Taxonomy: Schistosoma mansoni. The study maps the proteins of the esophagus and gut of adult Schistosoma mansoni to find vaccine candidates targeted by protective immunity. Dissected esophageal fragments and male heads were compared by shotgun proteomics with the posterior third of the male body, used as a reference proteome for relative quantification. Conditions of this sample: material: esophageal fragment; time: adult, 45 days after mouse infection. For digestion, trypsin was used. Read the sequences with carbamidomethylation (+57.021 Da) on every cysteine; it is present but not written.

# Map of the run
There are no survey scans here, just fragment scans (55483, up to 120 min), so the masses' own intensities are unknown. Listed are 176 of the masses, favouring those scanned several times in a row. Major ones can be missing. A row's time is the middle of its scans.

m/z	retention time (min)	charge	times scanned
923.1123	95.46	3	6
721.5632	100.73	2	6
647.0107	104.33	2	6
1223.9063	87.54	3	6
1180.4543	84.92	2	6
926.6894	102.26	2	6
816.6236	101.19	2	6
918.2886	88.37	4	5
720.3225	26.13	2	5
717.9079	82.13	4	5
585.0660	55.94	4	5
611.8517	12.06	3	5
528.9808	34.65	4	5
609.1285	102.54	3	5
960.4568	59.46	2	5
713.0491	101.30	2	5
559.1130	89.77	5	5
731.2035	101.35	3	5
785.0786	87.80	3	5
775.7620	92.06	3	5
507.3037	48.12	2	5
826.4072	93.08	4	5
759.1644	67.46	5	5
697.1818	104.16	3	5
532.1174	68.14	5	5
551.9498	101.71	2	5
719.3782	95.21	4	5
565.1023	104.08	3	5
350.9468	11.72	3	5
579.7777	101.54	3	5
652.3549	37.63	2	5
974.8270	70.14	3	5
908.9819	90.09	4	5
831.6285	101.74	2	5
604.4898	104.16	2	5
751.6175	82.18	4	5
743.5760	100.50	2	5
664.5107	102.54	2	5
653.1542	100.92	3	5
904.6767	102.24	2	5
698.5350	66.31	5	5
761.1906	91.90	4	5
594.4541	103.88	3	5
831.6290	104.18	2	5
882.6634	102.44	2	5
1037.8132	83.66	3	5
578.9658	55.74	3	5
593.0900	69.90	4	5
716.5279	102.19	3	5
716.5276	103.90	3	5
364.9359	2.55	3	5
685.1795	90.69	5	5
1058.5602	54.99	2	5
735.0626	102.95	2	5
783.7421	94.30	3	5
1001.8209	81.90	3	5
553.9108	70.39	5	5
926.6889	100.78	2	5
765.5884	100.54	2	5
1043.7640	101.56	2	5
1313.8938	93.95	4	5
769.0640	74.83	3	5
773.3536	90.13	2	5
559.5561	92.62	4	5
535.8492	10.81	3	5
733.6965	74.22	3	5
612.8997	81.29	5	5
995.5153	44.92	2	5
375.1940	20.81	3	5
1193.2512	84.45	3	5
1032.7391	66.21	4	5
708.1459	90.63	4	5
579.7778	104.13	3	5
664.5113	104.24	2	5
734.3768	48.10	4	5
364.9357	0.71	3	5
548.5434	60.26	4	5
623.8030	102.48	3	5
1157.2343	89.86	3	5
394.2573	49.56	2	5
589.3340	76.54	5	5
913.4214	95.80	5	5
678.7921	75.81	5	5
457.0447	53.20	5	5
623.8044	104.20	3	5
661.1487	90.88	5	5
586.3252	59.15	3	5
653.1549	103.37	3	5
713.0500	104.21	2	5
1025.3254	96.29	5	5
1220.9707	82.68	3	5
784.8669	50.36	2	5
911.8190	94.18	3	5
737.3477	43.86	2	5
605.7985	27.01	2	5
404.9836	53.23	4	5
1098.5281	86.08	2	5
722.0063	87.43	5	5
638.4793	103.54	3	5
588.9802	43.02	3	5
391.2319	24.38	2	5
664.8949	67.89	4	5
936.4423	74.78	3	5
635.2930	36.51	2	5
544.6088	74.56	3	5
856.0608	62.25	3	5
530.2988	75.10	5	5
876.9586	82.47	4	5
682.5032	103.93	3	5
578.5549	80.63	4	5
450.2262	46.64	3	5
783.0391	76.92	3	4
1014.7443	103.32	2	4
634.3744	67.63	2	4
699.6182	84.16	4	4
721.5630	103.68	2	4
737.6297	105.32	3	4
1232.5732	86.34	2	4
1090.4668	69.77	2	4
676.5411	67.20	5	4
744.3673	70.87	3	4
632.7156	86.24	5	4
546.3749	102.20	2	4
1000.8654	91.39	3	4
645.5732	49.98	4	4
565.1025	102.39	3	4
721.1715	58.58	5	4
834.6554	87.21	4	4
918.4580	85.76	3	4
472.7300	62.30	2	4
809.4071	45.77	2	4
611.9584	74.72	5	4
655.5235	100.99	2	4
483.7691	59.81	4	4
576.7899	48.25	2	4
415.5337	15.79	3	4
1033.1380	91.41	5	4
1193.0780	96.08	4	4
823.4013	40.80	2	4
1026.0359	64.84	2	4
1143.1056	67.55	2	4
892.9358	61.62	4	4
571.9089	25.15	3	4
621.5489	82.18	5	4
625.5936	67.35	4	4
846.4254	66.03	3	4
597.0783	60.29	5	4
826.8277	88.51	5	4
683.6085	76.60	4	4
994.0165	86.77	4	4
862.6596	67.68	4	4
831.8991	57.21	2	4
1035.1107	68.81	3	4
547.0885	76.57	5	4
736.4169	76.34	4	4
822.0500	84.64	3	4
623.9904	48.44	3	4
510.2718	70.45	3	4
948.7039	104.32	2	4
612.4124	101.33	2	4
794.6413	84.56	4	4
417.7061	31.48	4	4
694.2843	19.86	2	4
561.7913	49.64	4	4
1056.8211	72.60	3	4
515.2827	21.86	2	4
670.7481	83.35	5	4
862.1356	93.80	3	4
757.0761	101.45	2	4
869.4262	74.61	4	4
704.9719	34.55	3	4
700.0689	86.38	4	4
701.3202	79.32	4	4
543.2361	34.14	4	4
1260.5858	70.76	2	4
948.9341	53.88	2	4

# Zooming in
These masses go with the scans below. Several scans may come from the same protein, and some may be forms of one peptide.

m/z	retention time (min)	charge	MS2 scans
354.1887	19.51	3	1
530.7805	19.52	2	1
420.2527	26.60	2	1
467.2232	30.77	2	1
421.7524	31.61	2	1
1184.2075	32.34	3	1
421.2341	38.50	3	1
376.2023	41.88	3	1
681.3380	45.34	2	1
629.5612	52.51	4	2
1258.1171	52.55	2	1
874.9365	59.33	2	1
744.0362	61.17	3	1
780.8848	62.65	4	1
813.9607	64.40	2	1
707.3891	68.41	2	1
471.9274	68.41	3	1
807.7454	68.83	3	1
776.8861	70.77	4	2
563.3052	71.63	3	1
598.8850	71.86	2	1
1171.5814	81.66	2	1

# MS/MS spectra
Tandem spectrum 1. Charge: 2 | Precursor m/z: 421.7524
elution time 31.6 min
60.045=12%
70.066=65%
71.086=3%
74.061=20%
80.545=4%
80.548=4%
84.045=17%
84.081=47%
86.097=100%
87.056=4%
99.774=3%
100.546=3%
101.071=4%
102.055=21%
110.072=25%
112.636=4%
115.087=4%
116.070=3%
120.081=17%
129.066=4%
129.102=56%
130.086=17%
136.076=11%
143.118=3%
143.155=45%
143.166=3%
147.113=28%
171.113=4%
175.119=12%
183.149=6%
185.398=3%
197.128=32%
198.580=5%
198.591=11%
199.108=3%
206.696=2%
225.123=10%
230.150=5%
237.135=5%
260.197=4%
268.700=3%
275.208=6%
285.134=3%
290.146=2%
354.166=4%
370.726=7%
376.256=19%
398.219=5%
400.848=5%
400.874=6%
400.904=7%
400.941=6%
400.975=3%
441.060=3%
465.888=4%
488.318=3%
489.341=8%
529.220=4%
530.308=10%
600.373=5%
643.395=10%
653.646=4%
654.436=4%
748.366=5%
Marked peaks:
74.061  Imm-T
84.045  a1
84.081  Imm-K-17
86.097  Imm-L/I
101.071  Imm-Q
102.055  Imm-E
129.102  y1-18
130.086  y1-17
147.113  y1
197.128  a2
225.123  b2
275.208  y2
354.166  b3
376.256  y3
489.341  y4
600.373  y5-18
Proposed peptide: (-17.03)-QIELTKK (99%)
Source protein: Vacuolar ATP synthase subunit e, putative (G4M0F7)

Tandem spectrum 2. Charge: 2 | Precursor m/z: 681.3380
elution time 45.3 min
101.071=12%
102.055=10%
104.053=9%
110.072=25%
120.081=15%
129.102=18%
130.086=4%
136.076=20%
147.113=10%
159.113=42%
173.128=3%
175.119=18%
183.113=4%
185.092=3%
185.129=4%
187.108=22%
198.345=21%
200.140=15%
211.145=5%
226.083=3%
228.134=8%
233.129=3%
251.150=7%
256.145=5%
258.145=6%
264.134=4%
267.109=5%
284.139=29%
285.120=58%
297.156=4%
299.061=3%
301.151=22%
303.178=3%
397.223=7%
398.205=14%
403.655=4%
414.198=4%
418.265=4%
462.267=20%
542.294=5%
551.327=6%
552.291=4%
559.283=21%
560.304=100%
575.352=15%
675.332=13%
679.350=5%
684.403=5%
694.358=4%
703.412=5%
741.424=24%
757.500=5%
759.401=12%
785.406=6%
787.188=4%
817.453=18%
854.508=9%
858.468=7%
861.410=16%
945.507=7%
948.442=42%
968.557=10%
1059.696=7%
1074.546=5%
Marked peaks:
101.071  Imm-Q
129.102  y1-18
130.086  y1-17
147.113  y1
159.113  a2
187.108  b2
258.145  y2-17
301.151  b3
414.198  PSTQ internal
542.294  y5-18
560.304  y5
675.332  y6
861.410  y7
948.442  y8
Proposed peptide: SVNLSWDPSTQK (99%)
Source protein: Putative fuse-binding protein-interacting repressor siahbp1 (A0A3Q0KCG1)
Probable co-eluting peptide: VRVEISGLNEQNQISVTR (3+, m/z 681.37): y1 175.119, y4 462.267, y5 575.352, b6 684.403, y6 703.412, b7 741.424, y7 817.453, b8 854.508, y8 945.507, b9 968.557

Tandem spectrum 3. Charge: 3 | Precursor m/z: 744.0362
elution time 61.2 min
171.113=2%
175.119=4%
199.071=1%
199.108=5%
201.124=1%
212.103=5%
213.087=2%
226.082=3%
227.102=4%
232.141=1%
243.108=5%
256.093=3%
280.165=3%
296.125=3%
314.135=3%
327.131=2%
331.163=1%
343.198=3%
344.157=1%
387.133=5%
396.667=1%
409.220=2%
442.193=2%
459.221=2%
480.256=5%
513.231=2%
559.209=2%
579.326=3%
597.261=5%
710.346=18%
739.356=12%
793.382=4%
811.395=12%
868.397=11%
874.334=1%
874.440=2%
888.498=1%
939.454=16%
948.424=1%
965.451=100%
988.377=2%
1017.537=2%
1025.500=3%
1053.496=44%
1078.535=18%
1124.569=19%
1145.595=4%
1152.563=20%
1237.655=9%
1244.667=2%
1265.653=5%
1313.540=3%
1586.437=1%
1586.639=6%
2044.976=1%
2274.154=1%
Marked peaks:
171.113  VA internal
175.119  y1
199.108  PE-28 internal
227.102  PE internal
243.108  QN internal
343.198  LTQ internal
344.157  TQN internal
387.133  PEC internal
409.220  y3
480.256  y4
579.326  y5
597.261  b5
710.346  b6
739.356  y6
793.382  b7-18
811.395  b7
868.397  y7
939.454  b8
948.424  y8-17
965.451  y8
1025.500  a9
1053.496  b9
1078.535  y9
1124.569  a10
1152.563  b10
1237.655  a11
1265.653  b11
Proposed peptide: (-17.03)-QVDRDLTQNVLPECVAAYR (99%)
Source protein: Vacuolar ATP synthase subunit e, putative (G4M0F7)

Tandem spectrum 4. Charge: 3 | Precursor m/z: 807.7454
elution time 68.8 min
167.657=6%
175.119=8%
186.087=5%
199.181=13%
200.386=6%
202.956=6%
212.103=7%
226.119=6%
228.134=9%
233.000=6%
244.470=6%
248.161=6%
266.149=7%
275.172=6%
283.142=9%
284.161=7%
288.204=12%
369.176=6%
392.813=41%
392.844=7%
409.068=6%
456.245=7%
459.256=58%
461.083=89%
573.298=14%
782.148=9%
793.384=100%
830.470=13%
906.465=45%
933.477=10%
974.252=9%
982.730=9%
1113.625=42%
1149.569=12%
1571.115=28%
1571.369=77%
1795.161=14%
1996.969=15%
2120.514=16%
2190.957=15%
Marked peaks:
248.161  y2
284.161  b3-18
456.245  b5-18
459.256  y4
573.298  y5
793.384  y7
906.465  y8
1149.569  y10
Proposed peptide: LSTATIAVQGSGWGWLGYNPNTK (90%)
Source protein: Superoxide dismutase (G4VSQ5)

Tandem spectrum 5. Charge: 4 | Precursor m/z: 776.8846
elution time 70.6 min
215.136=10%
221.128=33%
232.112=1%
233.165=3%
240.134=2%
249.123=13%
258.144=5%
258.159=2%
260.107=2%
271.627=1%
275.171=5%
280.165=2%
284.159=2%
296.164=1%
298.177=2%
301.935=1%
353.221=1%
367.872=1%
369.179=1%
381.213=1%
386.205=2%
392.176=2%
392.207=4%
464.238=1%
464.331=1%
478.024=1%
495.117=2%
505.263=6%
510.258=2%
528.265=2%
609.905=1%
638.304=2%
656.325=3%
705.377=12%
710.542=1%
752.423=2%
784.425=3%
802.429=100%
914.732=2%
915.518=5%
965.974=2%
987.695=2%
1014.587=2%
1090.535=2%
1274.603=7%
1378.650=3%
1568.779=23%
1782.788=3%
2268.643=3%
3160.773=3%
Marked peaks:
221.128  a2
232.112  VC-28 internal
249.123  b2
258.144  y2-17
260.107  VC internal
275.171  y2
280.165  IPS-18 internal
298.177  IPS internal
386.205  y3-18
505.263  y4
528.265  PSITE internal
656.325  PSITEQ internal
705.377  y6
784.425  y7-18
802.429  y7
915.518  y8
1014.587  y9
Proposed peptide: TFMGSVSDYVIHHANTAVCVIPSITEQK (90%)
Source protein: Usp domain-containing protein (G4V5S2)

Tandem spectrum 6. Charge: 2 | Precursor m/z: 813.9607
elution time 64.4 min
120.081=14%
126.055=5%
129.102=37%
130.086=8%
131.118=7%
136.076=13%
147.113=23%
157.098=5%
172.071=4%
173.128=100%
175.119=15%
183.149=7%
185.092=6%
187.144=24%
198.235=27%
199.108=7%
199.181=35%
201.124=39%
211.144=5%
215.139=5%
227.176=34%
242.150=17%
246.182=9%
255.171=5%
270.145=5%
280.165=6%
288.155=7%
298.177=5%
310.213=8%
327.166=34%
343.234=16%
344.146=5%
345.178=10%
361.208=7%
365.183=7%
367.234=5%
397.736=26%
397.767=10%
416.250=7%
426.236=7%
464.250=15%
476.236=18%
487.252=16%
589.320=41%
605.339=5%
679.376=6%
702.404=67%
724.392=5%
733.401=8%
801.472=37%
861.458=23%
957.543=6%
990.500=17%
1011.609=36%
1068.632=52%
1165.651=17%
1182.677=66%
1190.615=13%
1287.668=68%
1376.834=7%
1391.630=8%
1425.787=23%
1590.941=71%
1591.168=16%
Marked peaks:
136.076  Imm-Y
175.119  y1
199.181  a2
227.176  b2
605.339  y5
733.401  y6
861.458  y7
990.500  y8
1190.615  y10
1287.668  y11
Proposed peptide: LIIPSIEQQLYGPR (95%)
Source protein: AcidPPc domain-containing protein (A0A3Q0KIF8)
Probable co-eluting peptide: TVSGVNGPLVILDDVK (2+, m/z 813.46): y1 147.113, b2 201.124, y2 246.182, b3 288.155, b4 345.178, y3 361.208, y4 476.236, y5 589.320, y6 702.404, y7 801.472, y9 1011.609, y10 1068.632, y11 1182.677, y14 1425.787

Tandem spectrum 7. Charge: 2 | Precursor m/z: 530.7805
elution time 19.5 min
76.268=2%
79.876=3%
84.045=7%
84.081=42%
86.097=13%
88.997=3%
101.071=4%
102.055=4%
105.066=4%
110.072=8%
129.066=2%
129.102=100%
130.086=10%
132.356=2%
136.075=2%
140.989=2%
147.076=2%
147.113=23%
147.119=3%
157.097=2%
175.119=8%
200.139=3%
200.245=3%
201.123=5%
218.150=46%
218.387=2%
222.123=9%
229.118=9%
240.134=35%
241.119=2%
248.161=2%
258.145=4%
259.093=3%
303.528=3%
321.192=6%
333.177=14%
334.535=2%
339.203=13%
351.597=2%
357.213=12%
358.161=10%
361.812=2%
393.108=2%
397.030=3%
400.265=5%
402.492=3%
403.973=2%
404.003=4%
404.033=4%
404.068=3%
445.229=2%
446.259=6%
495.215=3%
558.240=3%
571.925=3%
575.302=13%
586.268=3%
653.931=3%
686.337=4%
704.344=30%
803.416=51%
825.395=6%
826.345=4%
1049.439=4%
Marked peaks:
84.045  Imm-E-18
84.081  Imm-K-17
86.097  Imm-L/I
102.055  a1
129.102  y1-18
130.086  y1-17
147.113  y1
200.139  y2-18
201.123  y2-17
218.150  y2
229.118  VE internal
240.134  b2-18
241.119  b2-17
258.145  b2
259.093  EE internal
333.177  y3
339.203  b3-18
357.213  b3
358.161  VEE internal
446.259  y4
575.302  y5
686.337  y6-18
704.344  y6
803.416  y7
825.395  b7-18
Proposed peptide: EKVEEIDAK (99%)
Source protein: Vacuolar ATP synthase subunit e, putative (G4M0F7)

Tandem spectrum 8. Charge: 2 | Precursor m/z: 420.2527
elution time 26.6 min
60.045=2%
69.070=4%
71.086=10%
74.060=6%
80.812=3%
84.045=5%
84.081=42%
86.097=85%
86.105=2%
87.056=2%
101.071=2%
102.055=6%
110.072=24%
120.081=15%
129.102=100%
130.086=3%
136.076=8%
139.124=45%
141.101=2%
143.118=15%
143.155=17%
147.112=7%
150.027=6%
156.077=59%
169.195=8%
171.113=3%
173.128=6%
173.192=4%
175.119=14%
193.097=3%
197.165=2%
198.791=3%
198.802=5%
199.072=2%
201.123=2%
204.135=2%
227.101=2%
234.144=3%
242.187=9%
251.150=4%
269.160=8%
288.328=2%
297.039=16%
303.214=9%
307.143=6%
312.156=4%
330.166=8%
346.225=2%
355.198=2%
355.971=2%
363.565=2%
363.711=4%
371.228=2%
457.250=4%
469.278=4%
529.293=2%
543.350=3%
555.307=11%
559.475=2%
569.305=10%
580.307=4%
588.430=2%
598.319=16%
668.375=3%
Marked peaks:
60.045  Imm-S
84.045  Imm-E-18
84.081  Imm-K-17
86.097  Imm-L/I
102.055  Imm-E
110.072  Imm-H
156.077  y1
242.187  b2
251.150  y2-18
269.160  y2
312.156  ESL-18 internal
330.166  ESL internal
355.198  y6-17^2+
363.711  y6^2+
371.228  b3
469.278  y4
580.307  y5-18
598.319  y5
Proposed peptide: LKESLIH (98%)
Source protein: Apple domain-containing protein (A0A3Q0KUW7)

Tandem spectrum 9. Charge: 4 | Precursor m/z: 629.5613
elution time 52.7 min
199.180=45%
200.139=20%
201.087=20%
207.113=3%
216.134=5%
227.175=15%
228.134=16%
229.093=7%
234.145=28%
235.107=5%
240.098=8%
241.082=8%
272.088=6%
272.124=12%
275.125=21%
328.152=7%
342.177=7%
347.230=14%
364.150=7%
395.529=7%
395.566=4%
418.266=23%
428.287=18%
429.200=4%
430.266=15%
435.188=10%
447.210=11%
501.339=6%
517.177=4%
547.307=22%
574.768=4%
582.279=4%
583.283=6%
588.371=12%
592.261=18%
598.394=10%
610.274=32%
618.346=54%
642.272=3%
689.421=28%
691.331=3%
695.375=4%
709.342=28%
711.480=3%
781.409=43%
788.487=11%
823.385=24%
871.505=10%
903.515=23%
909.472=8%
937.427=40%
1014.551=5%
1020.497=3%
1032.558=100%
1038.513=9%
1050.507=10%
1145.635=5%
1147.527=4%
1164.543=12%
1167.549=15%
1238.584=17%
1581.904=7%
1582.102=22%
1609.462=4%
Marked peaks:
200.139  NL-28 internal
201.087  AE internal
207.113  YA-28 internal
216.134  y2-18
228.134  NL internal
229.093  NN internal
234.145  y2
235.107  YA internal
272.124  AEA internal
275.125  b2
328.152  b3-18
342.177  NNL internal
347.230  y3
364.150  YAE internal
418.266  y4
429.200  b4-18
435.188  YAEA internal
447.210  b4
547.307  y5
582.279  a5
592.261  b5-18
610.274  b5
618.346  y6
691.331  b6-18
709.342  b6
781.409  y7
823.385  b7
909.472  y8
937.427  b8
1020.497  y9-18
1038.513  y9
1050.507  b9
1147.527  b10-17
1164.543  b10
1167.549  y10
1238.584  y11
Proposed peptide: HHATYVNNLNIAEEQYAEAISK (99%)
Source protein: Superoxide dismutase (G4VSQ5)

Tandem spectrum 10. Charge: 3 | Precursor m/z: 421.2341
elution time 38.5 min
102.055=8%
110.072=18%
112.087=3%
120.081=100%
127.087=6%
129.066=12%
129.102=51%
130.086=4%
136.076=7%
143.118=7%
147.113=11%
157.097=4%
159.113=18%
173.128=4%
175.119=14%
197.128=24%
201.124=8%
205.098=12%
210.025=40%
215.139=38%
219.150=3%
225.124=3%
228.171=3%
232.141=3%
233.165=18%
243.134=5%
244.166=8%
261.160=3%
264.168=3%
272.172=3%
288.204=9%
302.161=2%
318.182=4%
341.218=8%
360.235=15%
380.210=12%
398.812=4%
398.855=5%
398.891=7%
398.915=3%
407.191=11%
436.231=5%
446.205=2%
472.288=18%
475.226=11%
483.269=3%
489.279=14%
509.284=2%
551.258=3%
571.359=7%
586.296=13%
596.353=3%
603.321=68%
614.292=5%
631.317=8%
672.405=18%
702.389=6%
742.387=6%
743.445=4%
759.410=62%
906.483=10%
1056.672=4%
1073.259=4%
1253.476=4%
Marked peaks:
102.055  a1
112.087  Imm-R-17
120.081  Imm-F
129.102  y1-18
130.086  y1-17
147.113  y1
157.097  GV internal
205.098  FG internal
215.139  a2
225.124  b2-18
233.165  LF-28 internal
243.134  b2
261.160  LF internal
302.161  y5^2+
318.182  LFG internal
360.235  y3
380.210  y7^2+
489.279  y4
586.296  y5-17
603.321  y5
702.389  y6
742.387  y7-17
759.410  y7
906.483  y8
Proposed peptide: EILFGVNEGRK (99%)
Source protein: Vacuolar ATP synthase subunit e, putative (G4M0F7)

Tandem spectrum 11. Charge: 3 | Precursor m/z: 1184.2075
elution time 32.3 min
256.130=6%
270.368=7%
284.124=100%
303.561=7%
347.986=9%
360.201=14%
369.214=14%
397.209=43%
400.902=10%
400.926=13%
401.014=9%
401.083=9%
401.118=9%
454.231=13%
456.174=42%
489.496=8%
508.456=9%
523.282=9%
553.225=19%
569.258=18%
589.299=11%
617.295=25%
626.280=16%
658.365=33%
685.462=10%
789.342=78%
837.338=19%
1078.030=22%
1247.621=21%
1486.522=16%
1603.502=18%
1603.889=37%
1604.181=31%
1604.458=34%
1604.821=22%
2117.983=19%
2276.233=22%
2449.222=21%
Marked peaks: none
Proposed peptide: unknown

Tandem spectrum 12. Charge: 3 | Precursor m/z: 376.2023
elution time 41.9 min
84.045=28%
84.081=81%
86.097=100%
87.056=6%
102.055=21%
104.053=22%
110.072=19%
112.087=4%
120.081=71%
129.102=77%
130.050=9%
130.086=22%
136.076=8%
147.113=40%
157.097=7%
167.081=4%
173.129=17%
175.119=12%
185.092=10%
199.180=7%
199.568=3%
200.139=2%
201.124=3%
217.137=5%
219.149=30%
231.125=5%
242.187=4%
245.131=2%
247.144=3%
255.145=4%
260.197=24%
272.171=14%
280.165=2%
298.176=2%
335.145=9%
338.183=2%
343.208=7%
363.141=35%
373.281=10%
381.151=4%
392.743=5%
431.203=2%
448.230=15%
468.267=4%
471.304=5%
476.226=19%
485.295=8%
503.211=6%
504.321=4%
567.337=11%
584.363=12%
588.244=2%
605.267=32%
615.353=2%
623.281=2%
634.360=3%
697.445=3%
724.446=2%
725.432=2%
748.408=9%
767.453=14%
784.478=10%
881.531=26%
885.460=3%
Marked peaks:
84.045  Imm-E-18
84.081  Imm-K-17
86.097  Imm-L/I
87.056  Imm-N
102.055  a1
104.053  Imm-M
110.072  Imm-H
129.102  y1-18
130.086  y1-17
147.113  y1
242.187  y2-18
260.197  y2
363.141  b3-18
373.281  y3
381.151  b3
476.226  b4-18
504.321  y4
605.267  b5-18
615.353  y5-18
623.281  b5
Proposed peptide: ENHIEMLLK (99%)
Source protein: Vacuolar ATP synthase subunit e, putative (G4M0F7)

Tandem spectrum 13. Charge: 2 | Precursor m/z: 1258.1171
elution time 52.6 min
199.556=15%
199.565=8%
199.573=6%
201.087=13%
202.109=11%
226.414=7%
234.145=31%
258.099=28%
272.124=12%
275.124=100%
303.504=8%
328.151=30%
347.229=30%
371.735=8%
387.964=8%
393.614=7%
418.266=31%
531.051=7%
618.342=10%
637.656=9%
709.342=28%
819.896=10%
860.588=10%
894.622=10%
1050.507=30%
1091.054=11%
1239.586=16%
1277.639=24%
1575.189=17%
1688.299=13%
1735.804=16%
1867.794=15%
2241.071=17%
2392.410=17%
Same neutral mass as scan 9, at another charge and at about the same time. Recurring here: scan 9's b2, b6, b9, y2, y3, y4 and y6.
Marked peaks:
201.087  AE internal
234.145  y2
272.124  AEA internal
275.124  b2
328.151  b3-18
347.229  y3
418.266  y4
618.342  y6
709.342  b6
1050.507  b9
1277.639  b11
Proposed peptide: HHATYVNNLNIAEEQYAEAISK (90%)
Source protein: Superoxide dismutase (G4VSQ5)

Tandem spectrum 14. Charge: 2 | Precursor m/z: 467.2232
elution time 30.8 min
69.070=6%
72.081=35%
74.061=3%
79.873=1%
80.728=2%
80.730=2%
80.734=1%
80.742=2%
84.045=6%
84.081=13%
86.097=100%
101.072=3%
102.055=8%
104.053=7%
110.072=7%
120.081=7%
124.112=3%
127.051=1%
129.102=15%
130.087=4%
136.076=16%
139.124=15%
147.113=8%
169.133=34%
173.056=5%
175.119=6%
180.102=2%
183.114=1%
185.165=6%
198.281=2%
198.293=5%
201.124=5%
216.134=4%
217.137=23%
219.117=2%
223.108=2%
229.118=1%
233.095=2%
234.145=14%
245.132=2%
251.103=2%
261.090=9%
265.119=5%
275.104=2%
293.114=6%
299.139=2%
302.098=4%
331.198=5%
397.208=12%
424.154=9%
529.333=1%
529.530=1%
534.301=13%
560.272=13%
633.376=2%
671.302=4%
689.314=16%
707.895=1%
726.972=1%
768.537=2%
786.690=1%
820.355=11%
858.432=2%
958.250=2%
Marked peaks:
84.045  Imm-E-18
84.081  Imm-K-17
86.097  Imm-L/I
102.055  Imm-E
104.053  Imm-M
129.102  y1-18
130.087  y1-17
136.076  Imm-Y
147.113  y1
216.134  y2-18
217.137  a2
223.108  YS-28 internal
233.095  ME-28 internal
234.145  y2
245.132  b2
251.103  YS internal
261.090  ME internal
265.119  EY-28 internal
275.104  EY-18 internal
293.114  EY internal
397.208  y3
424.154  MEY internal
560.272  y4
671.302  y5-18
689.314  y5
820.355  y6
Proposed peptide: IMEYYSK (99%)
Source protein: Vacuolar ATP synthase subunit e, putative (G4M0F7)

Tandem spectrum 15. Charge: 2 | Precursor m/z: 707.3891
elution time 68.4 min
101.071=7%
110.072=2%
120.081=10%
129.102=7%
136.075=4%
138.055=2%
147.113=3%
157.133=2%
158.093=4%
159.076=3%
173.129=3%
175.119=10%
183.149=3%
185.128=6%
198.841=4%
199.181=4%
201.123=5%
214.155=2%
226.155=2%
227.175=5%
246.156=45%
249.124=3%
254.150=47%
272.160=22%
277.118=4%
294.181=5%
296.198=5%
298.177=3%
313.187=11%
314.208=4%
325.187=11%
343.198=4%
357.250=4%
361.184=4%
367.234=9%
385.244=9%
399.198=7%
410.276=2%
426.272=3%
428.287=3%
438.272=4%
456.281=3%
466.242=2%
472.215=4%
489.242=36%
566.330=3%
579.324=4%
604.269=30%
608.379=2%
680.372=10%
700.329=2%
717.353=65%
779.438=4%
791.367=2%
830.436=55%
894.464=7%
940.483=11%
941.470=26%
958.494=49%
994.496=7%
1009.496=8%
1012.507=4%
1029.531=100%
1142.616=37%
Marked peaks:
101.071  Imm-Q
157.133  LA-28 internal
158.093  y1-17
159.076  b2
173.129  SI-28 internal
175.119  y1
185.128  LA internal
199.181  IL-28 internal
201.123  SI internal
227.175  IL internal
246.156  y2
254.150  b3-18
272.160  b3
296.198  SIL-18 internal
313.187  LAQ internal
314.208  SIL internal
357.250  a4
361.184  y3
367.234  b4-18
385.244  b4
426.272  ILAQ internal
428.287  a5
438.272  b5-18
456.281  b5
472.215  y4-17
489.242  y4
566.330  b6-18
604.269  y5
700.329  y6-17
717.353  y6
830.436  y7
940.483  y8-18
941.470  y8-17
958.494  y8
1012.507  y9-17
1029.531  y9
1142.616  y10
Proposed peptide: ASILAQILDQDAR (99%)
Source protein: Putative programmed cell death (c8198_g8_i1, G4VNL4)

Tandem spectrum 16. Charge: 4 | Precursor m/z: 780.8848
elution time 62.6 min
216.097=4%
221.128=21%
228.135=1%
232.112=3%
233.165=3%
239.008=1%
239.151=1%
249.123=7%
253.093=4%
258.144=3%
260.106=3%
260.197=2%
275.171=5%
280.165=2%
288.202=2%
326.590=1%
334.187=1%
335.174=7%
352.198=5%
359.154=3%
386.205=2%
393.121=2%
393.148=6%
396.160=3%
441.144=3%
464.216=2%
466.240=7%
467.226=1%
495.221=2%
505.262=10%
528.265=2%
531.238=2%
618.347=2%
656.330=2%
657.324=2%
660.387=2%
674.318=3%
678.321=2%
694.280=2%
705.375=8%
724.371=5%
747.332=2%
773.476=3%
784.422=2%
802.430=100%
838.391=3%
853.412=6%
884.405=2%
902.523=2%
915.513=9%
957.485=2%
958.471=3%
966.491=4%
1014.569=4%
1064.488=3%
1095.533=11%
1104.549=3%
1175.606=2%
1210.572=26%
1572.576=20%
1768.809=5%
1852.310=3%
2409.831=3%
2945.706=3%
Against scan 5, this peptide measures about 16.00 Da heavier. Shared peaks include scan 5's b2, y2, y4, y6, y7, y8 and y9.
Marked peaks:
216.097  NT internal
221.128  a2
232.112  VC-28 internal
249.123  b2
258.144  y2-17
260.106  VC internal
275.171  y2
359.154  TEQ internal
386.205  y3-18
396.160  b3
505.262  y4
528.265  PSITE internal
618.347  y5
705.375  y6
784.422  y7-18
802.430  y7
838.391  b15^2+
915.513  y8
1014.569  y9
Proposed peptide: TFM(+15.99)GSVSDYVIHHANTAVCVIPSITEQK (90%)
Source protein: Usp domain-containing protein (G4V5S2)
Probable co-eluting peptide: TLHDELEFIEGMK (2+, m/z 781.38): y3 335.174, b3 352.198, y4 464.216, b4 467.226, y6 724.371, y7 853.412, y8 966.491, y9 1095.533, y10 1210.572

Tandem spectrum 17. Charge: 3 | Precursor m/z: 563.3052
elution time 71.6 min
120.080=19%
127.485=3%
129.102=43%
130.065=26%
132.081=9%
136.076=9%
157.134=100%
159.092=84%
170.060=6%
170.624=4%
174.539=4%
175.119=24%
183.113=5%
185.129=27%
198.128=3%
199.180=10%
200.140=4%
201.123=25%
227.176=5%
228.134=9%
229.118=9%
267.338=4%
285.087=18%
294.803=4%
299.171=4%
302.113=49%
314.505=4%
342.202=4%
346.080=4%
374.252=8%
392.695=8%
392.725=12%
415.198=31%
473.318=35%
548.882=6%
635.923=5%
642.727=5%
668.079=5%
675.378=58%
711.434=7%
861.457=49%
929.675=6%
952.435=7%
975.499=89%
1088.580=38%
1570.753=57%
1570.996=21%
Marked peaks:
157.134  a2
159.092  Imm-W
175.119  y1
185.129  b2
199.180  II-28 internal
200.140  AK internal
201.123  DI-28 internal
227.176  II internal
228.134  IN internal
229.118  DI internal
302.113  WD internal
342.202  DII internal
374.252  y3
415.198  IWD internal
473.318  y4
675.378  y6
861.457  y7
975.499  y8
1088.580  y9
Proposed peptide: AIWDIINWSDVAKR isolated at M+1 (99%)
Source protein: Superoxide dismutase (G4VSQ5)

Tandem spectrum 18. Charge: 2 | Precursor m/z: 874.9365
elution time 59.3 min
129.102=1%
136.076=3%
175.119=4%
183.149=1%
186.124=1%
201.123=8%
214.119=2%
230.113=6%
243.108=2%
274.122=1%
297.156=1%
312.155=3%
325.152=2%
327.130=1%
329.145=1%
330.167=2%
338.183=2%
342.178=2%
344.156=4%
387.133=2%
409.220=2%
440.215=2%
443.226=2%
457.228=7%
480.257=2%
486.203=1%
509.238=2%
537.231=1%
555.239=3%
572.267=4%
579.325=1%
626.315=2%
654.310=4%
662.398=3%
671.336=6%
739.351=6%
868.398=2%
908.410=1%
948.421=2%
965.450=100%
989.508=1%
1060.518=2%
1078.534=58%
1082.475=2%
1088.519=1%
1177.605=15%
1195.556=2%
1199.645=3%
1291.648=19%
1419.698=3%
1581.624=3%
Against scan 3, the neutral mass is about 481.23 Da lighter. The peaks in common include that scan's y1, y3, y4, y5, y6, y7, y8 and y9. Moved by the same mass: that scan's b7 to 330.167 (b3 here), b9 to 572.267 (b5 here), b10 to 671.336 (b6 here).
Marked peaks:
136.076  Imm-Y
175.119  y1
186.124  NV-28 internal
201.123  a2
214.119  NV internal
230.113  TQ internal
243.108  QN internal
312.155  b3-18
330.167  b3
338.183  y2
342.178  QNV internal
344.156  TQN internal
387.133  PEC internal
409.220  y3
440.215  b4-18
443.226  TQNV internal
480.257  y4
486.203  PECV internal
555.239  b5-17
572.267  b5
579.325  y5
654.310  b6-17
671.336  b6
739.351  y6
868.398  y7
948.421  y8-17
965.450  y8
1060.518  y9-18
1078.534  y9
1177.605  y10
1291.648  y11
1419.698  y12
Proposed peptide: DLTQNVLPECVAAYR (99%)
Source protein: Vacuolar ATP synthase subunit e, putative (G4M0F7)
Probable co-eluting peptide: VSTPSGTHEDAIVQPIDPDQFVIR (3+, m/z 874.44): y5 662.398, y8 989.508, b11 1082.475, b12 1195.556, y10 1199.645

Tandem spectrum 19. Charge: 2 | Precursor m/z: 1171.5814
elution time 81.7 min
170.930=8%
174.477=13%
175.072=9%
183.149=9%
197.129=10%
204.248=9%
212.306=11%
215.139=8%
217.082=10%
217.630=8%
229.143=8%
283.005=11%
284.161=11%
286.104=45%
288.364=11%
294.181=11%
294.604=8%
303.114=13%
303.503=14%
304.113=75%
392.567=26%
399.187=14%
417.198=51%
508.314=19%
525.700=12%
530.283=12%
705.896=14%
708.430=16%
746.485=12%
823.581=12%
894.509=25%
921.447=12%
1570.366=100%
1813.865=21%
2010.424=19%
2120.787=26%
Marked peaks:
175.072  b2
197.129  TL-18 internal
215.139  TL internal
217.082  SE internal
286.104  b3-18
294.181  y2
304.113  b3
399.187  b4-18
417.198  b4
508.314  y4
530.283  b5
708.430  y6
894.509  y7
Proposed peptide: SSELIFEDQDNGLWTVTLFK (90%)
Source protein: V-type proton ATPase subunit C (A0A3Q0KVA0)

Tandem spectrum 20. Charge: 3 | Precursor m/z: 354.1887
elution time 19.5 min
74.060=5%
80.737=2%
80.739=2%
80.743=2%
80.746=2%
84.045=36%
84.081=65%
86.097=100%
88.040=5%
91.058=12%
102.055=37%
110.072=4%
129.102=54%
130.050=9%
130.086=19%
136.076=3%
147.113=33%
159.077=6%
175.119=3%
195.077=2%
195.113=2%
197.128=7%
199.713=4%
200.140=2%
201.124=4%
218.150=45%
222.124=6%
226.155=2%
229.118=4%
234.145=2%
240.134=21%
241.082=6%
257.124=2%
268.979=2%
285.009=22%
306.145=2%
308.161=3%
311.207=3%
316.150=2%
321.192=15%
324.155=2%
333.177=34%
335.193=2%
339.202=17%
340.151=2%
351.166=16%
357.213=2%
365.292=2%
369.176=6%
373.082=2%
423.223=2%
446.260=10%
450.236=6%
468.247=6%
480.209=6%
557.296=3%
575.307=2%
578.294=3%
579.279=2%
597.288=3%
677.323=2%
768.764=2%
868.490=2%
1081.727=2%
The same neutral mass as scan 7, at another charge and at about the same time. The peaks in common include that scan's b3, y1, y2, y3, y4 and y5.
Marked peaks:
74.060  y1^2+
84.045  Imm-E-18
84.081  Imm-K-17
86.097  Imm-L/I
88.040  Imm-D
102.055  a1
129.102  y1-18
130.086  y1-17
147.113  y1
200.140  y2-18
201.124  y2-17
218.150  y2
229.118  VE internal
240.134  b2-18
316.150  y3-17
333.177  y3
339.202  b3-18
357.213  b3
446.260  y4
468.247  b4-18
557.296  y5-18
575.307  y5
597.288  b5-18
Proposed peptide: EKVEEIDAK (99%)
Source protein: Vacuolar ATP synthase subunit e, putative (G4M0F7)

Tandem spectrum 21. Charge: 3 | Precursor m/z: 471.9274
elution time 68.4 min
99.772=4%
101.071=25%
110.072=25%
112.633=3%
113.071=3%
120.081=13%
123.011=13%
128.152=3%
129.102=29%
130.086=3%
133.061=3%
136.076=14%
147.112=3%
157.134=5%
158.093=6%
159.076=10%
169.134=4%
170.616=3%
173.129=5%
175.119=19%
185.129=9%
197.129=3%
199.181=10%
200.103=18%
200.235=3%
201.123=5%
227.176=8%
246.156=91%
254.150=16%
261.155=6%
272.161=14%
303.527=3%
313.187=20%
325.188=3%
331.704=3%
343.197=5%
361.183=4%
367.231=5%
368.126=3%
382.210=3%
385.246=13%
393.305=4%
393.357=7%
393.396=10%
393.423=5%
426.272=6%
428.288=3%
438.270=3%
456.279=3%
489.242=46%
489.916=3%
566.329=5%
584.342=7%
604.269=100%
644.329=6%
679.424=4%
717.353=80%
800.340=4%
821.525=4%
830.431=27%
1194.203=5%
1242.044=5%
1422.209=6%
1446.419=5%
Same neutral mass as scan 15, in a different charge state and at about the same time. Shared peaks include that scan's b5, y1, y2, y3, y4, y5, y6 and y7.
Marked peaks:
101.071  Imm-Q
157.134  LA-28 internal
158.093  y1-17
159.076  b2
173.129  SI-28 internal
175.119  y1
185.129  LA internal
199.181  IL-28 internal
200.103  AQ internal
201.123  SI internal
227.176  IL internal
246.156  y2
254.150  b3-18
272.161  b3
313.187  LAQ internal
361.183  y3
367.231  b4-18
385.246  b4
426.272  ILAQ internal
428.288  a5
438.270  b5-18
456.279  b5
489.242  y4
566.329  b6-18
584.342  b6
604.269  y5
717.353  y6
830.431  y7
Proposed peptide: ASILAQILDQDAR (99%)
Source protein: Putative programmed cell death (c8198_g8_i1, G4VNL4)

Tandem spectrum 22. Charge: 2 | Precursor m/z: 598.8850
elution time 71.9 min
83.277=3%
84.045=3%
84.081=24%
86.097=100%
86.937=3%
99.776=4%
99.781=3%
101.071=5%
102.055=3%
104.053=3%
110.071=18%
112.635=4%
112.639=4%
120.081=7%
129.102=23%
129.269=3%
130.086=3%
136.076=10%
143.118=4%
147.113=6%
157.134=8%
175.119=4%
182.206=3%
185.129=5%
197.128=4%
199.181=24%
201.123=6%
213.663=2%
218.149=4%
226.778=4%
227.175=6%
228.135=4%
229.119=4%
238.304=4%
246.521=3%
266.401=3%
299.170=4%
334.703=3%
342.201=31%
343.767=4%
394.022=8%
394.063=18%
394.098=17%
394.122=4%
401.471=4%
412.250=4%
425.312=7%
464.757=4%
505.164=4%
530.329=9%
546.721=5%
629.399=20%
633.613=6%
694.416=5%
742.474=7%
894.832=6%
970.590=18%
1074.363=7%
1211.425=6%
Marked peaks:
84.045  Imm-Q-17
84.081  Imm-K-17
86.097  Imm-L/I
101.071  Imm-Q
129.102  y1-18
130.086  y1-17
147.113  y1
157.134  LA-28 internal
185.129  LA internal
199.181  a2
201.123  y2-17
218.149  y2
227.175  b2
229.119  LD internal
299.170  VAQ internal
342.201  b3
530.329  y5
629.399  y6
742.474  y7
970.590  y9
Proposed peptide: LLDLIVAQLAK (99%)
Source protein: AcidPPc domain-containing protein (A0A3Q0KIF8)

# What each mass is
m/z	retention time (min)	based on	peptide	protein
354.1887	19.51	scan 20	EKVEEIDAK	Vacuolar ATP synthase subunit e, putative (G4M0F7)
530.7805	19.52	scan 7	EKVEEIDAK	Vacuolar ATP synthase subunit e, putative (G4M0F7)
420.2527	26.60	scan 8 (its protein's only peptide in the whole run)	LKESLIH	Apple domain-containing protein (A0A3Q0KUW7) (rests on one peptide)
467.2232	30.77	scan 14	IMEYYSK	Vacuolar ATP synthase subunit e, putative (G4M0F7)
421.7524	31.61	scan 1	(-17.03)-QIELTKK	Vacuolar ATP synthase subunit e, putative (G4M0F7)
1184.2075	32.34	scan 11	no label	-
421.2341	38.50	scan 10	EILFGVNEGRK	Vacuolar ATP synthase subunit e, putative (G4M0F7)
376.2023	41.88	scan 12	ENHIEMLLK	Vacuolar ATP synthase subunit e, putative (G4M0F7)
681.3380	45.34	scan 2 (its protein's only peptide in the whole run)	SVNLSWDPSTQK	Putative fuse-binding protein-interacting repressor siahbp1 (A0A3Q0KCG1) (rests on one peptide)
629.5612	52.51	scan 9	HHATYVNNLNIAEEQYAEAISK	Superoxide dismutase (G4VSQ5)
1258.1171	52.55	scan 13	HHATYVNNLNIAEEQYAEAISK	Superoxide dismutase (G4VSQ5)
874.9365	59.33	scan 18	DLTQNVLPECVAAYR	Vacuolar ATP synthase subunit e, putative (G4M0F7)
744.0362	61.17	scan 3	(-17.03)-QVDRDLTQNVLPECVAAYR	Vacuolar ATP synthase subunit e, putative (G4M0F7)
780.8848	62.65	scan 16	TFM(+15.99)GSVSDYVIHHANTAVCVIPSITEQK	Usp domain-containing protein (G4V5S2)
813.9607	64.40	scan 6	LIIPSIEQQLYGPR	AcidPPc domain-containing protein (A0A3Q0KIF8)
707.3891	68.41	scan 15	ASILAQILDQDAR	Putative programmed cell death (G4VNL4)
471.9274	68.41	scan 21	ASILAQILDQDAR	Putative programmed cell death (G4VNL4)
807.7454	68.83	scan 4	LSTATIAVQGSGWGWLGYNPNTK	Superoxide dismutase (G4VSQ5)
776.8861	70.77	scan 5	TFMGSVSDYVIHHANTAVCVIPSITEQK	Usp domain-containing protein (G4V5S2)
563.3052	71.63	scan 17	AIWDIINWSDVAKR isolated at M+1	Superoxide dismutase (G4VSQ5)
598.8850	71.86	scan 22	LLDLIVAQLAK	AcidPPc domain-containing protein (A0A3Q0KIF8)
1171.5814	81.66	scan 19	SSELIFEDQDNGLWTVTLFK	V-type proton ATPase subunit C (A0A3Q0KVA0)

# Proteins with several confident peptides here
- Scans 1, 3, 7, 10, 12, 14, 18 and 20: 7 peptides of Vacuolar ATP synthase subunit e, putative (G4M0F7). These scans cover residues 25-33, 53-59, 63-69, 88-96, 138-156 and 212-222 of its 225 residues.
- Scans 4, 9, 13 and 17: 3 peptides of Superoxide dismutase (G4VSQ5). These scans cover residues 49-70, 130-152 and 198-211 of its 217 residues.
- Scans 6 and 22: 2 peptides of AcidPPc domain-containing protein (A0A3Q0KIF8). These scans cover residues 441-454 and 615-625 of its 795 residues.